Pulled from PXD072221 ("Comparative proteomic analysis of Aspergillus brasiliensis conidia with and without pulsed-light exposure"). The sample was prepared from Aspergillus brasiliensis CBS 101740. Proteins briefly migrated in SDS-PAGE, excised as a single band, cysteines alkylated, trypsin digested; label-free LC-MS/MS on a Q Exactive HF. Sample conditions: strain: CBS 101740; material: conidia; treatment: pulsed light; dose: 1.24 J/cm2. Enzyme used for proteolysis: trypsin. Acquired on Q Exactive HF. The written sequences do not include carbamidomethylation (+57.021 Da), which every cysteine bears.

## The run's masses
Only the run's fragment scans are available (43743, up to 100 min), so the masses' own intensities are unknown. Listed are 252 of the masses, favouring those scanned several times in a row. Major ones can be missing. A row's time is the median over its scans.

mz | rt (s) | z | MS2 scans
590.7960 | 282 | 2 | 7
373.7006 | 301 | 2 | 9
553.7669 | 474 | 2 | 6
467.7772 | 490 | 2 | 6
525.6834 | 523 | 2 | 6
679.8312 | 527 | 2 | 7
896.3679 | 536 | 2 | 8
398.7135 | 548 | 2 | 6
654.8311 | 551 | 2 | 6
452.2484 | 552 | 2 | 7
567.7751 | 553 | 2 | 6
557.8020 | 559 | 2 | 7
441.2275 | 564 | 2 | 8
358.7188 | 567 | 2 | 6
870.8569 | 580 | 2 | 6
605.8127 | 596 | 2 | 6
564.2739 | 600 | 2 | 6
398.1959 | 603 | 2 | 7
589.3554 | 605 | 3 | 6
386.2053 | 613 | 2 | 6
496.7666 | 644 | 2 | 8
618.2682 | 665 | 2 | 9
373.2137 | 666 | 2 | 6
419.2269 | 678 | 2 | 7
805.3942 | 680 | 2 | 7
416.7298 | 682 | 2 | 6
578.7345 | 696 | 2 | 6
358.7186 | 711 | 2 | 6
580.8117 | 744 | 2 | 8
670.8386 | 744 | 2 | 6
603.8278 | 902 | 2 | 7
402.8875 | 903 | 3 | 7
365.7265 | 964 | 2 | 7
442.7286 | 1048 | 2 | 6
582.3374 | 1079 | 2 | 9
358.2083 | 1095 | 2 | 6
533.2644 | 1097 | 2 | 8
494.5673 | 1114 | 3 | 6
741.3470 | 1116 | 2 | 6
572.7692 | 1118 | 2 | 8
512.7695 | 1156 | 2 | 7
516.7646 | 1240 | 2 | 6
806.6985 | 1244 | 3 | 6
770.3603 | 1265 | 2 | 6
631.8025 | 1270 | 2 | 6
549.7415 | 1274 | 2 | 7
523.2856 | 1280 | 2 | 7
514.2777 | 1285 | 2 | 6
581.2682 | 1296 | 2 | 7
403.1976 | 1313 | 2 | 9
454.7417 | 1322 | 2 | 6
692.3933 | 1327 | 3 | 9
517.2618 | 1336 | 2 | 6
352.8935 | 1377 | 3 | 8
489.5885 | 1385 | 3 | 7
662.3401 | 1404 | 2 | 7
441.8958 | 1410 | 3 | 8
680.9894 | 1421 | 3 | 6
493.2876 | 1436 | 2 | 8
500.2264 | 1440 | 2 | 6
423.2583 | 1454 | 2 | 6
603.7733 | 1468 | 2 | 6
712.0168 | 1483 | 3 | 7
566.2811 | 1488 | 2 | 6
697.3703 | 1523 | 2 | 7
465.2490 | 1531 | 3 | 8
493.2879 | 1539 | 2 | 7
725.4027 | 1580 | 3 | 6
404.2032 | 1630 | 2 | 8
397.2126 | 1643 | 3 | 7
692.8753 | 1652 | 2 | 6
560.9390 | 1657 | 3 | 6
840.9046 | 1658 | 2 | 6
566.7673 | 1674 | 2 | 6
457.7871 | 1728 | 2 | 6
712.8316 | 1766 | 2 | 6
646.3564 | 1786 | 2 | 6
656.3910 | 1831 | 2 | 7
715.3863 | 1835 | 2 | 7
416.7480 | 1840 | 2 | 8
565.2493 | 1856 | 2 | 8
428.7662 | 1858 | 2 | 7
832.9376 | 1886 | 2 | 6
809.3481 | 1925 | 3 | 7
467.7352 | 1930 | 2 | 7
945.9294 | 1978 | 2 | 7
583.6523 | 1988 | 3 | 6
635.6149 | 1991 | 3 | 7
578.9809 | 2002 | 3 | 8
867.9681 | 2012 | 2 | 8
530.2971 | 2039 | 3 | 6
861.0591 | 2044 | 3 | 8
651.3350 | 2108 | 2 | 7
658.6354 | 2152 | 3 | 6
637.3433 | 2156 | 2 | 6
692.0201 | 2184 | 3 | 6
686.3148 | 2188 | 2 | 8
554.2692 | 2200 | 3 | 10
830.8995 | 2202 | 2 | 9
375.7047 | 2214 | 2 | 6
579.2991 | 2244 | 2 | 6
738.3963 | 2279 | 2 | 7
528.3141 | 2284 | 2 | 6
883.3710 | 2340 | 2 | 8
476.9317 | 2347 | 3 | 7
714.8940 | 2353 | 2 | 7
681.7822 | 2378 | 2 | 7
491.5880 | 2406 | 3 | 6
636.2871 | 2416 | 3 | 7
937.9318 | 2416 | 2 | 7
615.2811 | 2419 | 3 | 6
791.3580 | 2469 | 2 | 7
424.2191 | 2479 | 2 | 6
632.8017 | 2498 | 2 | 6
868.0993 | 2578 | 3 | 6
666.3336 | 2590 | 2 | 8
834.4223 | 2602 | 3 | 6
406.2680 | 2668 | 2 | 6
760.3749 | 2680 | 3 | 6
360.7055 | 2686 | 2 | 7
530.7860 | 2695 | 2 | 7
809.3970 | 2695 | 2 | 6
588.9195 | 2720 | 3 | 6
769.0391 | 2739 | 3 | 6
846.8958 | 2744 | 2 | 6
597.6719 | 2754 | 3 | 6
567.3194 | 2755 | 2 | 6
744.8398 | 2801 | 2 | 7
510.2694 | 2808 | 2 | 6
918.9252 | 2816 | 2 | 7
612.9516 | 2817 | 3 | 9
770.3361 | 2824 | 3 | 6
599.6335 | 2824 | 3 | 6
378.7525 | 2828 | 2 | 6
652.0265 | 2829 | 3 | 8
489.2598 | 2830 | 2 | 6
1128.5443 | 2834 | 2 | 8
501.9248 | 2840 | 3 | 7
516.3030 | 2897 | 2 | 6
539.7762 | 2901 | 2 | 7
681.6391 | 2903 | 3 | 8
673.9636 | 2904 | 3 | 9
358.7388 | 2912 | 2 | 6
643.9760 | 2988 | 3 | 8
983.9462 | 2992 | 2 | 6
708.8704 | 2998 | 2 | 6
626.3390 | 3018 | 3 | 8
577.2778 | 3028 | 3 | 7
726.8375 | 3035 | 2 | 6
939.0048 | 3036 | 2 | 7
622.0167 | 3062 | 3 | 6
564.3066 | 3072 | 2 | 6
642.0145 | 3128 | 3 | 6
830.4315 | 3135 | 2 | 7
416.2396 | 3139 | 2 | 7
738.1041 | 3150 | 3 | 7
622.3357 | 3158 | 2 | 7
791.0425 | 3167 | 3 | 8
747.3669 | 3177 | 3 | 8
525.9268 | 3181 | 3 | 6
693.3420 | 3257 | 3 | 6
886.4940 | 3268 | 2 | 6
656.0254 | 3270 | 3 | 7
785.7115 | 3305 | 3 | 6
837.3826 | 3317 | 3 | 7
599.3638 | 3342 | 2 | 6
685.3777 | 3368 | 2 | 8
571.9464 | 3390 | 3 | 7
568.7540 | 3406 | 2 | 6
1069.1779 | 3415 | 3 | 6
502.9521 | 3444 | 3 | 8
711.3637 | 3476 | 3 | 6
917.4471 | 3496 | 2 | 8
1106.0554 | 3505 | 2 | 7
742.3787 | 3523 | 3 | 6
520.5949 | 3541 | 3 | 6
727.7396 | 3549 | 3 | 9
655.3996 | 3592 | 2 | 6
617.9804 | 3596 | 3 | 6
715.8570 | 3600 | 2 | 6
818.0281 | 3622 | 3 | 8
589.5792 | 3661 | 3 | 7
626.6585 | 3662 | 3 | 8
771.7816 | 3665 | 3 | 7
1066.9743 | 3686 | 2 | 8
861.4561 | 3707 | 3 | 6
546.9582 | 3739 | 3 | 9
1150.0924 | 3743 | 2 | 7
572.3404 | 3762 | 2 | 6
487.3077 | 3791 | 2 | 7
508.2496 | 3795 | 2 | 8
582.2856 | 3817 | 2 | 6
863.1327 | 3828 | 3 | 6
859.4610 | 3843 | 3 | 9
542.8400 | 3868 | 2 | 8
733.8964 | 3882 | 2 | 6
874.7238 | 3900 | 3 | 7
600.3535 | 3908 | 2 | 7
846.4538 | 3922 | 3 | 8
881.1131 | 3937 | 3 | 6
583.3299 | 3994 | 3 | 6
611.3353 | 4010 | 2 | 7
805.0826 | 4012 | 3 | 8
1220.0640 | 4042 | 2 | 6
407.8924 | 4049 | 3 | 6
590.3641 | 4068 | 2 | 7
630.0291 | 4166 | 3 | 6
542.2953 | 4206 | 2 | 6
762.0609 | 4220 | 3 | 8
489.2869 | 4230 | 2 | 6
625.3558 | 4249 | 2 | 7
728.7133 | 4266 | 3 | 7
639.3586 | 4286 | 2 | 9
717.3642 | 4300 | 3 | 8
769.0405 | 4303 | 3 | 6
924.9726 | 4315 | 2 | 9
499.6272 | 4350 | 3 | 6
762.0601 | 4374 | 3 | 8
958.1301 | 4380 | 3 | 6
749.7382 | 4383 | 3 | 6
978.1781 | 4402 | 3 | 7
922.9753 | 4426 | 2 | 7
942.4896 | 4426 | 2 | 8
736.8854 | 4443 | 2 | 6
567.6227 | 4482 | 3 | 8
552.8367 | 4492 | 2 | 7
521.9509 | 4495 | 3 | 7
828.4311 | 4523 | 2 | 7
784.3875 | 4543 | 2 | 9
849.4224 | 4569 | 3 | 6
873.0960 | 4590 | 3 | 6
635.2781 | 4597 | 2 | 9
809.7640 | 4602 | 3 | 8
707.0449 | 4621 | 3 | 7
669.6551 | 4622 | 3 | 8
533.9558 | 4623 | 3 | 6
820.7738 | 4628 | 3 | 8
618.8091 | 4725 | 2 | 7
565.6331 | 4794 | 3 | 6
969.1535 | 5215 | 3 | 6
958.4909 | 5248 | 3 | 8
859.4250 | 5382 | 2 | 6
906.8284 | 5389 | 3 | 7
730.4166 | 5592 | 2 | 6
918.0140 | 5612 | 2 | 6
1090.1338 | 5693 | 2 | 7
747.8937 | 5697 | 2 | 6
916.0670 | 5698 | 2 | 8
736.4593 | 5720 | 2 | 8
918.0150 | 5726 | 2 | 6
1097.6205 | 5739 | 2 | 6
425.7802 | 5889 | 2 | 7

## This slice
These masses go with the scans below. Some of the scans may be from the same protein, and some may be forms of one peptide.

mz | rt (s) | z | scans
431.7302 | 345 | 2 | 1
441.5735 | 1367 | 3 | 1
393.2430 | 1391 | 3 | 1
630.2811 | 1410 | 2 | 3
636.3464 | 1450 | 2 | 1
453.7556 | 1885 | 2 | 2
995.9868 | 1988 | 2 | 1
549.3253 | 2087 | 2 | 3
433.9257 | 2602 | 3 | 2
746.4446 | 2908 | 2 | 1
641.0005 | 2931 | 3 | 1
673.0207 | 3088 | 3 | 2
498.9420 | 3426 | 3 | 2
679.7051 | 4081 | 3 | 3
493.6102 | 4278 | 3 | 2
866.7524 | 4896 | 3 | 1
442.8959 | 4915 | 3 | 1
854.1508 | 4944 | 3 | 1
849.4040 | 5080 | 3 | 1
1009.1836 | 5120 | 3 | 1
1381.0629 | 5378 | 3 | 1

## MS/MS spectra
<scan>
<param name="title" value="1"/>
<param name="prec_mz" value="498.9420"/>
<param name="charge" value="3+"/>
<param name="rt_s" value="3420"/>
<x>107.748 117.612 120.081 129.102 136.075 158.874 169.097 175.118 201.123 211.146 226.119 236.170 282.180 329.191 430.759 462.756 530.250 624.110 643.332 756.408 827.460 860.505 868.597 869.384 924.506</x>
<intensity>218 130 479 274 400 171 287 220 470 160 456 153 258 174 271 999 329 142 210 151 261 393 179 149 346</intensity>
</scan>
Best match: GSVVDIPALIHAM[+15.9949]R
Probability: 0.90
Could also be: none
From: Phosphoglycerate dehydrogenase (ASPBRDRAFT_184765, A0A1L9UB71)
Fragment assignments:
ion	m/z
y1	175.118
y4	530.250
y5	643.332
y6	756.408
y7	827.460
y8	924.506
y8(2+)	462.756
y3-64	329.191
y8-64	860.505
y8-64(2+)	430.759
b3-18	226.119
internal PA	169.097
internal IPA	282.180

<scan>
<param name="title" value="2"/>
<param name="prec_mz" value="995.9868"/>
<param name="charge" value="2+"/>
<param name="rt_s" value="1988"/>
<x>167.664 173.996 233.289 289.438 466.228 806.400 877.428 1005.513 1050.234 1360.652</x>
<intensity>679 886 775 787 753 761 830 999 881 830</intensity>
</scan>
Best match: ELSTAEQNLQAANSASASAK
Probability: 0.60
Could also be: another sequence or form [0.40]
From: Nucleoprotein TPR/MLP1 domain-containing protein (ASPBRDRAFT_498567, A0A1L9UNR3), if the peptide is right
Fragment assignments:
ion	m/z
y9	806.400
y10	877.428
y11	1005.513

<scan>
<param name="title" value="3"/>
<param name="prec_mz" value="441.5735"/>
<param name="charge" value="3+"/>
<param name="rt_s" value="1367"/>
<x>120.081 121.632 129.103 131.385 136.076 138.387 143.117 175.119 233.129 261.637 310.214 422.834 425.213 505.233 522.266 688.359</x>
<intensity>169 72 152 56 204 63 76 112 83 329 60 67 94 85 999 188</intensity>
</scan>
Best match: GKGISSSALPYSR
Probability: 0.90
Could also be: none
From: Small ribosomal subunit protein uS15 N-terminal domain-containing protein (ASPBRDRAFT_195114, A0A1L9UL05)
Fragment assignments:
ion	m/z
y1	175.119
y3	425.213
y4	522.266
y4(2+)	261.637
b8	688.359
Imm-Y	136.076

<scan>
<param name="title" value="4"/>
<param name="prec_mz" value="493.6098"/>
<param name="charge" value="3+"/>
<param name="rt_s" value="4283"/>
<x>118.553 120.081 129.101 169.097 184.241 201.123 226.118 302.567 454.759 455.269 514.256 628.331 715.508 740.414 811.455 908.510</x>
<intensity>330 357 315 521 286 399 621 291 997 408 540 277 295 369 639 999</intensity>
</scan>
Relative to scan 1, the neutral mass is about 16.00 Da lighter. Shifted by that mass, divided by the ion's charge: that scan's y4 to 514.256, y6 to 740.414, y7 to 811.455, y8 to 908.510, y8(2+) to 454.759.
Best match: GSVVDIPALIHAMR
Probability: 0.90
Could also be: none
From: Phosphoglycerate dehydrogenase (ASPBRDRAFT_184765, A0A1L9UB71)
Fragment assignments:
ion	m/z
y4	514.256
y6	740.414
y7	811.455
y8	908.510
y8(2+)	454.759
b3-18	226.118
internal PA	169.097

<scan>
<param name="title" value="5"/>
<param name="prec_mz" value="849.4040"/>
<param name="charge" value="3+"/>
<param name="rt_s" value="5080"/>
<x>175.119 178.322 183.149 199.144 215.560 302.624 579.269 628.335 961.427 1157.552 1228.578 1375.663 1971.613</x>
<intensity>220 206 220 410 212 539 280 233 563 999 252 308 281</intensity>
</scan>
Best match: QAWNDGAFAPLFAPVYQNMSYR
Probability: 0.60
Could also be: another sequence or form [0.40]
From: Beta-lactamase-related domain-containing protein (ASPBRDRAFT_49174, A0A1L9U3N7), if the peptide is right
Fragment assignments:
ion	m/z
y1	175.119
y9	1157.552
y9(2+)	579.269
y10	1228.578
y11	1375.663
b9	961.427

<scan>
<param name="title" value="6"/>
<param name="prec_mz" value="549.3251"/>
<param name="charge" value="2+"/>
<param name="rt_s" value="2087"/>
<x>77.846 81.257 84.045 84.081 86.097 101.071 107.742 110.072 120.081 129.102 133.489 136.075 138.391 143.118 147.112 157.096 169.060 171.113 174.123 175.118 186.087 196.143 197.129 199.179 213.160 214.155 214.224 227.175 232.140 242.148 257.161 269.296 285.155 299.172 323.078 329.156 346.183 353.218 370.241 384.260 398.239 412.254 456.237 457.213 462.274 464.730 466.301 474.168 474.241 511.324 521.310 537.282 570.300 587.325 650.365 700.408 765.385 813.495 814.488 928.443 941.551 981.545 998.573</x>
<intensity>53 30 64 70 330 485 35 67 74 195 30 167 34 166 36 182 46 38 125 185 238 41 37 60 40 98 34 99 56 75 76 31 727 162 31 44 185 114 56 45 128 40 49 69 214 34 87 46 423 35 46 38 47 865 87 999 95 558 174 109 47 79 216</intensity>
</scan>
Best match: VGQLLLQNGR
Probability: 0.99
Could also be: none
From: Beta-lactamase-related domain-containing protein (ASPBRDRAFT_49174, A0A1L9U3N7)
Fragment assignments:
ion	m/z
y1	175.118
y2	232.140
y3	346.183
y4	474.241
y5	587.325
y6	700.408
y7	813.495
y8	941.551
y9	998.573
b2	157.096
b3	285.155
b4	398.239
b5	511.324
y3-17	329.156
y4-17	457.213
y5-17	570.300
y9-17	981.545
a2	129.102
a3	257.161
a4	370.241
internal GQ	186.087
internal LL-28	199.179
internal QL-28	214.155
internal LL	227.175
internal QL	242.148
internal GQL	299.172
internal GQLL	412.254
Imm-Q-17	84.045
Imm-L/I	86.097
Imm-Q	101.071

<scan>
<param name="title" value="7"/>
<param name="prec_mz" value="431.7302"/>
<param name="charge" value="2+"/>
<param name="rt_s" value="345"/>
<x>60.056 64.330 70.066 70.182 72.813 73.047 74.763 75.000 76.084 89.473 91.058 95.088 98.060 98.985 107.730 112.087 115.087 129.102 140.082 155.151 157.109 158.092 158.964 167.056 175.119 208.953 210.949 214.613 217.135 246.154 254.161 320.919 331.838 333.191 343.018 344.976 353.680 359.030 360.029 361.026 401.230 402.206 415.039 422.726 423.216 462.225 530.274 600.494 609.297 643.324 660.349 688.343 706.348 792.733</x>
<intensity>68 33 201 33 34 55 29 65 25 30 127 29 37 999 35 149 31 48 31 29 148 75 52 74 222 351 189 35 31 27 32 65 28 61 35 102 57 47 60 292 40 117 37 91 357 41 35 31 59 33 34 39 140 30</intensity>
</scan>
Best match: RPFESAR
Probability: 0.99
Could also be: none
From: Uncharacterized protein (ASPBRDRAFT_37783, A0A1L9UUU8)
Fragment assignments:
ion	m/z
y1	175.119
y2	246.154
y3	333.191
y4	462.225
y5	609.297
y6	706.348
y6(2+)	353.680
b2	254.161
b3	401.230
b4	530.274
b6	688.343
y1-18	157.109
y1-17	158.092
a6	660.349
prec-18(2+)	422.726
prec-17(2+)	423.216
Imm-P	70.066
Imm-R-17	112.087

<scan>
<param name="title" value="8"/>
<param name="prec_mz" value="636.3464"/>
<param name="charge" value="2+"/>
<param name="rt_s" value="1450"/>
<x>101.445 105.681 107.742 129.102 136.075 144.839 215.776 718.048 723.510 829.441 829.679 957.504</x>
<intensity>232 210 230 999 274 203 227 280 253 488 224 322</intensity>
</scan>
Best match: KWQGQVEGLAR
Probability: 0.60
Could also be: another sequence or form [0.40]
From: Nucleoprotein TPR/MLP1 domain-containing protein (ASPBRDRAFT_498567, A0A1L9UNR3), if the peptide is right
Fragment assignments:
ion	m/z
y8	829.441
y9	957.504

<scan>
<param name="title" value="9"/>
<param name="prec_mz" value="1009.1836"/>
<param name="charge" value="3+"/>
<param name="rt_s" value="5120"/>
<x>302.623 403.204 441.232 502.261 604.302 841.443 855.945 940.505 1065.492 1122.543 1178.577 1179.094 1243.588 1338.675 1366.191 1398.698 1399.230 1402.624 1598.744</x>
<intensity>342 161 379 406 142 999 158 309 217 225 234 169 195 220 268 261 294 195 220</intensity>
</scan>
Best match: QVPTLEILLSESDFITCHVPELPETR via the M+2 peak
Probability: 0.55
Could also be: Q[+0.9840]VPTLEILLSESDFITCHVPELPETR via the M+1 peak [0.05]; another sequence or form [0.40]
From: Phosphoglycerate dehydrogenase (ASPBRDRAFT_184765, A0A1L9UB71), if the peptide is right
Fragment assignments under the best match:
ion	m/z
y4	502.261
y7	841.443
y8	940.505
y18(2+)	1065.492
y20(2+)	1178.577
y24(2+)	1398.698
b24-17(2+)	1366.191
internal PTLE	441.232

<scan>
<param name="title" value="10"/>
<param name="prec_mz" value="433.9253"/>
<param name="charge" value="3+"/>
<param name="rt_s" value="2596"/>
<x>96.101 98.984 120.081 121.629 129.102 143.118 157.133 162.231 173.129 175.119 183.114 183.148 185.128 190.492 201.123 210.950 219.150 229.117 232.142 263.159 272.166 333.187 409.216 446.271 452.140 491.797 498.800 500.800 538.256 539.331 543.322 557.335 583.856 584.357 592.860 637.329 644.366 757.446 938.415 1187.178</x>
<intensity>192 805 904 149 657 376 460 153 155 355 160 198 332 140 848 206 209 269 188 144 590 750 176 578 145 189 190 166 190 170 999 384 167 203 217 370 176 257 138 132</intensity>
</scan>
Best match: IKVTSLDPLTGR
Probability: 0.90
Could also be: none
From: ER membrane protein complex subunit 1 (ASPBRDRAFT_150537, A0A1L9ULJ4)
Fragment assignments:
ion	m/z
y1	175.119
y2	232.142
y3	333.187
y4	446.271
y5	543.322
y5(2+)	272.166
b7	757.446
y5-18(2+)	263.159

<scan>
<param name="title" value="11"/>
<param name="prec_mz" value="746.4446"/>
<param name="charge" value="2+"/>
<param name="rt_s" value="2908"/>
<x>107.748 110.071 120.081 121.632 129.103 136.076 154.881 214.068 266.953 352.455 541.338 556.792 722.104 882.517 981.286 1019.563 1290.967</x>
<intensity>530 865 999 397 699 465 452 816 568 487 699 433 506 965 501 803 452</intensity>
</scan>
Best match: VIFIHQNVPGVLR
Probability: 0.90
Could also be: none
From: Phosphoglycerate dehydrogenase (ASPBRDRAFT_184765, A0A1L9UB71)
Fragment assignments:
ion	m/z
y5	541.338
y8	882.517
y9	1019.563
Imm-H	110.071
Imm-F	120.081

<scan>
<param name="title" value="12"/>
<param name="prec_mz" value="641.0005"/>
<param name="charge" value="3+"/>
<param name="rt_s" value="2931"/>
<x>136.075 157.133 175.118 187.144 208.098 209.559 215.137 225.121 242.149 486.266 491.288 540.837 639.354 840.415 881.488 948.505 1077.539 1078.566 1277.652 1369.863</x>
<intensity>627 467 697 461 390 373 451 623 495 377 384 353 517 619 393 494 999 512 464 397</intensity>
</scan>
Best match: LQSSVESLESELQSTKR
Probability: 0.90
Could also be: none
From: Nucleoprotein TPR/MLP1 domain-containing protein (ASPBRDRAFT_498567, A0A1L9UNR3)
Fragment assignments:
ion	m/z
y1	175.118
y4	491.288
y8	948.505
y9	1077.539
y11	1277.652
y15(2+)	840.415
b2	242.149
b2-17	225.121

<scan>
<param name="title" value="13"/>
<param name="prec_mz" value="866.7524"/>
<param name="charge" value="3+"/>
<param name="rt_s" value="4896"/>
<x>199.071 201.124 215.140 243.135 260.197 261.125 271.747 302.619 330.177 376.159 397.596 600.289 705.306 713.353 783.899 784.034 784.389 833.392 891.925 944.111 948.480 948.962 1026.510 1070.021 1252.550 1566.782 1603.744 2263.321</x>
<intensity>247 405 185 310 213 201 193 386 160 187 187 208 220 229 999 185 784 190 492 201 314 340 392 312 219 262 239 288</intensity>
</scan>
Best match: DTQNSGVITDPEDSRFDLEAFLK via the M+1 peak
Probability: 0.90
Could also be: none
From: ATP synthase F(0) complex subunit e, mitochondrial (ASPBRDRAFT_569139, A0A1L9UJ48)
Fragment assignments:
ion	m/z
y2	260.197
y13	1566.782
y13(2+)	783.899
y15(2+)	891.925
y16(2+)	948.480
y18(2+)	1026.510
y19(2+)	1070.021
b2-18	199.071

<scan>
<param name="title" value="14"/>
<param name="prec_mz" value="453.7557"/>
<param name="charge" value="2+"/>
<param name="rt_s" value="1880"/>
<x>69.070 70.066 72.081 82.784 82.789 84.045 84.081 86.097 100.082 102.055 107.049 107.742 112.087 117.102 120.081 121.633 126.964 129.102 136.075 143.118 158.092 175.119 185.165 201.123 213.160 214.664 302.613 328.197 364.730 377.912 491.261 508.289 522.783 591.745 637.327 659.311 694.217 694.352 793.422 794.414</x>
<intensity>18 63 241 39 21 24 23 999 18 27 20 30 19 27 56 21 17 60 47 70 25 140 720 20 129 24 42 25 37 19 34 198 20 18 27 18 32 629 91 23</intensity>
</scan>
Best match: IVGEYGLR
Probability: 0.99
Could also be: none
From: Uncharacterized protein (ASPBRDRAFT_37783, A0A1L9UUU8)
Fragment assignments:
ion	m/z
y1	175.119
y4	508.289
y5	637.327
y6	694.352
y7	793.422
b2	213.160
y1-17	158.092
y3-17	328.197
y4-17	491.261
a2	185.165
Imm-V	72.081
Imm-E-18	84.045
Imm-L/I	86.097
Imm-E	102.055
Imm-R-17	112.087
Imm-Y	136.075

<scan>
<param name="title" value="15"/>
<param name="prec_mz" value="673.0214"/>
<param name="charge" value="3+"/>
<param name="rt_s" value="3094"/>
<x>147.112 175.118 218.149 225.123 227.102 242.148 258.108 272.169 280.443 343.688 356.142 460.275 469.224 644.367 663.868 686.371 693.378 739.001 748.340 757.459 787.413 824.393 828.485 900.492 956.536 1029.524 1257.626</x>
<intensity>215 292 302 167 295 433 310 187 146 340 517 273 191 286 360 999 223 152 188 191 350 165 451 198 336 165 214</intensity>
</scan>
Best match: IQENFKEVELTPEEIAK
Probability: 0.99
Could also be: none
From: D-xylose reductase [NAD(P)H] (ASPBRDRAFT_141363, A0A1L9V0P7)
Fragment assignments:
ion	m/z
y1	147.112
y2	218.149
y4	460.275
y6	686.371
y6(2+)	343.688
y7	787.413
y8	900.492
y12(2+)	693.378
b2	242.148
b2-17	225.123
internal PE	227.102
internal QE	258.108
internal PEE	356.142
internal PEEI	469.224

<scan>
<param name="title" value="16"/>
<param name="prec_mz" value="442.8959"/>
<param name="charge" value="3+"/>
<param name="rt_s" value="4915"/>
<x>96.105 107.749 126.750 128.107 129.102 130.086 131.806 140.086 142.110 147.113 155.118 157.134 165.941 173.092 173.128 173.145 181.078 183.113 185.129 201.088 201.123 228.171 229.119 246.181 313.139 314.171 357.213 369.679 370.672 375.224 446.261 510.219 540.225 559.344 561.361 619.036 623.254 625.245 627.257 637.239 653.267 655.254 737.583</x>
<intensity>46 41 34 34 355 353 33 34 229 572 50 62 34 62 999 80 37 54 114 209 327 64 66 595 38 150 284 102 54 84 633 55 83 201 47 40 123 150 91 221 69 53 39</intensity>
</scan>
Best match: no reliable match

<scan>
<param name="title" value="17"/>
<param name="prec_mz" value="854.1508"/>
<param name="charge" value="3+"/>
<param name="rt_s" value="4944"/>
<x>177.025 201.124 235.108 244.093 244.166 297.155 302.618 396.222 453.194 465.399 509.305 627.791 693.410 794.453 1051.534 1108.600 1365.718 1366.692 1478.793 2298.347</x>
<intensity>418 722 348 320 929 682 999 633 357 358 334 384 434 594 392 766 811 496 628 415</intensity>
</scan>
Best match: LGTTVTPAQVILAWSQVGGHSVIPK via the M+1 peak
Probability: 0.60
Could also be: another sequence or form [0.40]
From: D-xylose reductase [NAD(P)H] (ASPBRDRAFT_141363, A0A1L9V0P7), if the peptide is right
Fragment assignments:
ion	m/z
y2	244.166
y8	794.453
y11	1108.600
y13	1365.718
y14	1478.793
internal PAQ	297.155
internal PAQV	396.222
internal PAQVI	509.305

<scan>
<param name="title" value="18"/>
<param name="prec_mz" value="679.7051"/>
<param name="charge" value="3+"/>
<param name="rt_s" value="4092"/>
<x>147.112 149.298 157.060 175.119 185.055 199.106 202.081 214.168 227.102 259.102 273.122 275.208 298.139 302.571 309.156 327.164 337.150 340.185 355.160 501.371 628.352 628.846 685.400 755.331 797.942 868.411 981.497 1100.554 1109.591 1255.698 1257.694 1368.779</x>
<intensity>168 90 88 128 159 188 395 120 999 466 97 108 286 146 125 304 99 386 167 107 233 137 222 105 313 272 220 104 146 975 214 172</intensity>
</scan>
Best match: SNGLAPELPEDLYHLIKK
Probability: 0.90
Could also be: none
From: Small ribosomal subunit protein uS15 N-terminal domain-containing protein (ASPBRDRAFT_195114, A0A1L9UL05)
Fragment assignments:
ion	m/z
y1	147.112
y2	275.208
y4	501.371
y10	1255.698
y10(2+)	628.352
y11	1368.779
y13(2+)	797.942
b2	202.081
b3	259.102
b2-17	185.055
b4-17	355.160
internal PE-28	199.106
internal PE	227.102
internal APE	298.139
internal PEL	340.185
internal PEDLYH	755.331

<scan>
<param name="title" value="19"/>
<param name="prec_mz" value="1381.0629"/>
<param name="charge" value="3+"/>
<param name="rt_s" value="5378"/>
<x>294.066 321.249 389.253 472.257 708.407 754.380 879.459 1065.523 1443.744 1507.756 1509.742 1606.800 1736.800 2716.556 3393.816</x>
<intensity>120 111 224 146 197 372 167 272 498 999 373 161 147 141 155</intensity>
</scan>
Best match: no reliable match

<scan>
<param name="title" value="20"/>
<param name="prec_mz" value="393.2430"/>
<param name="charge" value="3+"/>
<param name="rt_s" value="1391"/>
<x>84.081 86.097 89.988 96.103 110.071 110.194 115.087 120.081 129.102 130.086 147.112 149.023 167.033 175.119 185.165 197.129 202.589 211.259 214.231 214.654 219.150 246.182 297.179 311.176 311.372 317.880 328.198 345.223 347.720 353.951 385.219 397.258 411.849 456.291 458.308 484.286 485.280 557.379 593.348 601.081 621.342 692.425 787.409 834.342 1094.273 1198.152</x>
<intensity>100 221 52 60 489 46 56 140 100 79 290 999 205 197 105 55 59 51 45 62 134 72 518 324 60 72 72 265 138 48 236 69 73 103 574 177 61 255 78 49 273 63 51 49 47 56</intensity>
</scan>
Best match: IRDVHVIGIR
Probability: 0.99
Could also be: none
From: Phosphoglycerate dehydrogenase (ASPBRDRAFT_184765, A0A1L9UB71)
Fragment assignments:
ion	m/z
y1	175.119
y3	345.223
y4	458.308
y5	557.379
y6(2+)	347.720
y7(2+)	397.258
b3	385.219
b4	484.286
b5	621.342
b5(2+)	311.176
y3-17	328.198
a4	456.291
a5	593.348
Imm-L/I	86.097
Imm-H	110.071

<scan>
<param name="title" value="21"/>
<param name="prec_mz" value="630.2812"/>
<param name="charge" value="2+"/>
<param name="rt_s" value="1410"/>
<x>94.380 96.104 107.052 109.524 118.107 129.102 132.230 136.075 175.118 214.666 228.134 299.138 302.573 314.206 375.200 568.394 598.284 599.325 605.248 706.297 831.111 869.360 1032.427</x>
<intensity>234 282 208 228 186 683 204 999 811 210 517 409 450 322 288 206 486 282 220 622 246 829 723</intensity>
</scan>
Best match: AGVYYTDDEAR
Probability: 0.99
Could also be: none
From: Beta-lactamase-related domain-containing protein (ASPBRDRAFT_49174, A0A1L9U3N7)
Fragment assignments:
ion	m/z
y1	175.118
y3	375.200
y5	605.248
y6	706.297
y7	869.360
y8	1032.427
b3	228.134
Imm-Y	136.075

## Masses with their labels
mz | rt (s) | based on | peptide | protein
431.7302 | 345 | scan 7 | RPFESAR | Uncharacterized protein (A0A1L9UUU8)
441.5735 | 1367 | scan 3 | GKGISSSALPYSR | Small ribosomal subunit protein uS15 N-terminal domain-containing protein (A0A1L9UL05)
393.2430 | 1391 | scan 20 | IRDVHVIGIR | Phosphoglycerate dehydrogenase (A0A1L9UB71)
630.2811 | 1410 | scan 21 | AGVYYTDDEAR | Beta-lactamase-related domain-containing protein (A0A1L9U3N7)
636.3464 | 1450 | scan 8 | KWQGQVEGLAR (uncertain) | Nucleoprotein TPR/MLP1 domain-containing protein (A0A1L9UNR3), if the peptide is right
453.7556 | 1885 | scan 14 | IVGEYGLR | Uncharacterized protein (A0A1L9UUU8)
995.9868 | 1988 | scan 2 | ELSTAEQNLQAANSASASAK (uncertain) | Nucleoprotein TPR/MLP1 domain-containing protein (A0A1L9UNR3), if the peptide is right
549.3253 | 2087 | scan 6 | VGQLLLQNGR | Beta-lactamase-related domain-containing protein (A0A1L9U3N7)
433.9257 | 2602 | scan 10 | IKVTSLDPLTGR | ER membrane protein complex subunit 1 (A0A1L9ULJ4)
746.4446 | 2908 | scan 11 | VIFIHQNVPGVLR | Phosphoglycerate dehydrogenase (A0A1L9UB71)
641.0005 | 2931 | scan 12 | LQSSVESLESELQSTKR | Nucleoprotein TPR/MLP1 domain-containing protein (A0A1L9UNR3)
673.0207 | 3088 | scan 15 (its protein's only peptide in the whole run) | IQENFKEVELTPEEIAK | D-xylose reductase [NAD(P)H] (A0A1L9V0P7) (rests on one peptide)
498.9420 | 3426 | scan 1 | GSVVDIPALIHAM[+15.9949]R | Phosphoglycerate dehydrogenase (A0A1L9UB71)
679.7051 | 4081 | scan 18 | SNGLAPELPEDLYHLIKK | Small ribosomal subunit protein uS15 N-terminal domain-containing protein (A0A1L9UL05)
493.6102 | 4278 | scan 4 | GSVVDIPALIHAMR | Phosphoglycerate dehydrogenase (A0A1L9UB71)
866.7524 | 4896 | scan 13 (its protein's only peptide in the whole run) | DTQNSGVITDPEDSRFDLEAFLK via the M+1 peak | ATP synthase F(0) complex subunit e, mitochondrial (A0A1L9UJ48) (rests on one peptide)
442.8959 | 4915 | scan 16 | not assigned | -
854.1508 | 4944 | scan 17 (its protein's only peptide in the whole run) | LGTTVTPAQVILAWSQVGGHSVIPK via the M+1 peak (uncertain) | D-xylose reductase [NAD(P)H] (A0A1L9V0P7), if the peptide is right (rests on one peptide)
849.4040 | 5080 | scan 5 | QAWNDGAFAPLFAPVYQNMSYR (uncertain) | Beta-lactamase-related domain-containing protein (A0A1L9U3N7), if the peptide is right
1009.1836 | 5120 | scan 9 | QVPTLEILLSESDFITCHVPELPETR via the M+2 peak (uncertain) | Phosphoglycerate dehydrogenase (A0A1L9UB71), if the peptide is right
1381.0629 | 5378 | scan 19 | not assigned | -

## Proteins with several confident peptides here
- Scans 1, 4, 11 and 20: 3 peptides of Phosphoglycerate dehydrogenase (ASPBRDRAFT_184765, A0A1L9UB71). These scans cover residues 104-113, 294-307 and 405-417 of its 490 residues. Scan 9 may belong here too.
- Scans 3 and 18: 2 peptides of Small ribosomal subunit protein uS15 N-terminal domain-containing protein (ASPBRDRAFT_195114, A0A1L9UL05). These scans cover residues 8-20 and 77-94 of its 151 residues.
- Scans 6 and 21: 2 peptides of Beta-lactamase-related domain-containing protein (ASPBRDRAFT_49174, A0A1L9U3N7). These scans cover residues 147-157 and 263-272 of its 380 residues. Scan 5 may belong here too.
- Scans 7 and 14: 2 peptides of Uncharacterized protein (ASPBRDRAFT_37783, A0A1L9UUU8). These scans cover residues 17-23 and 30-37 of its 193 residues.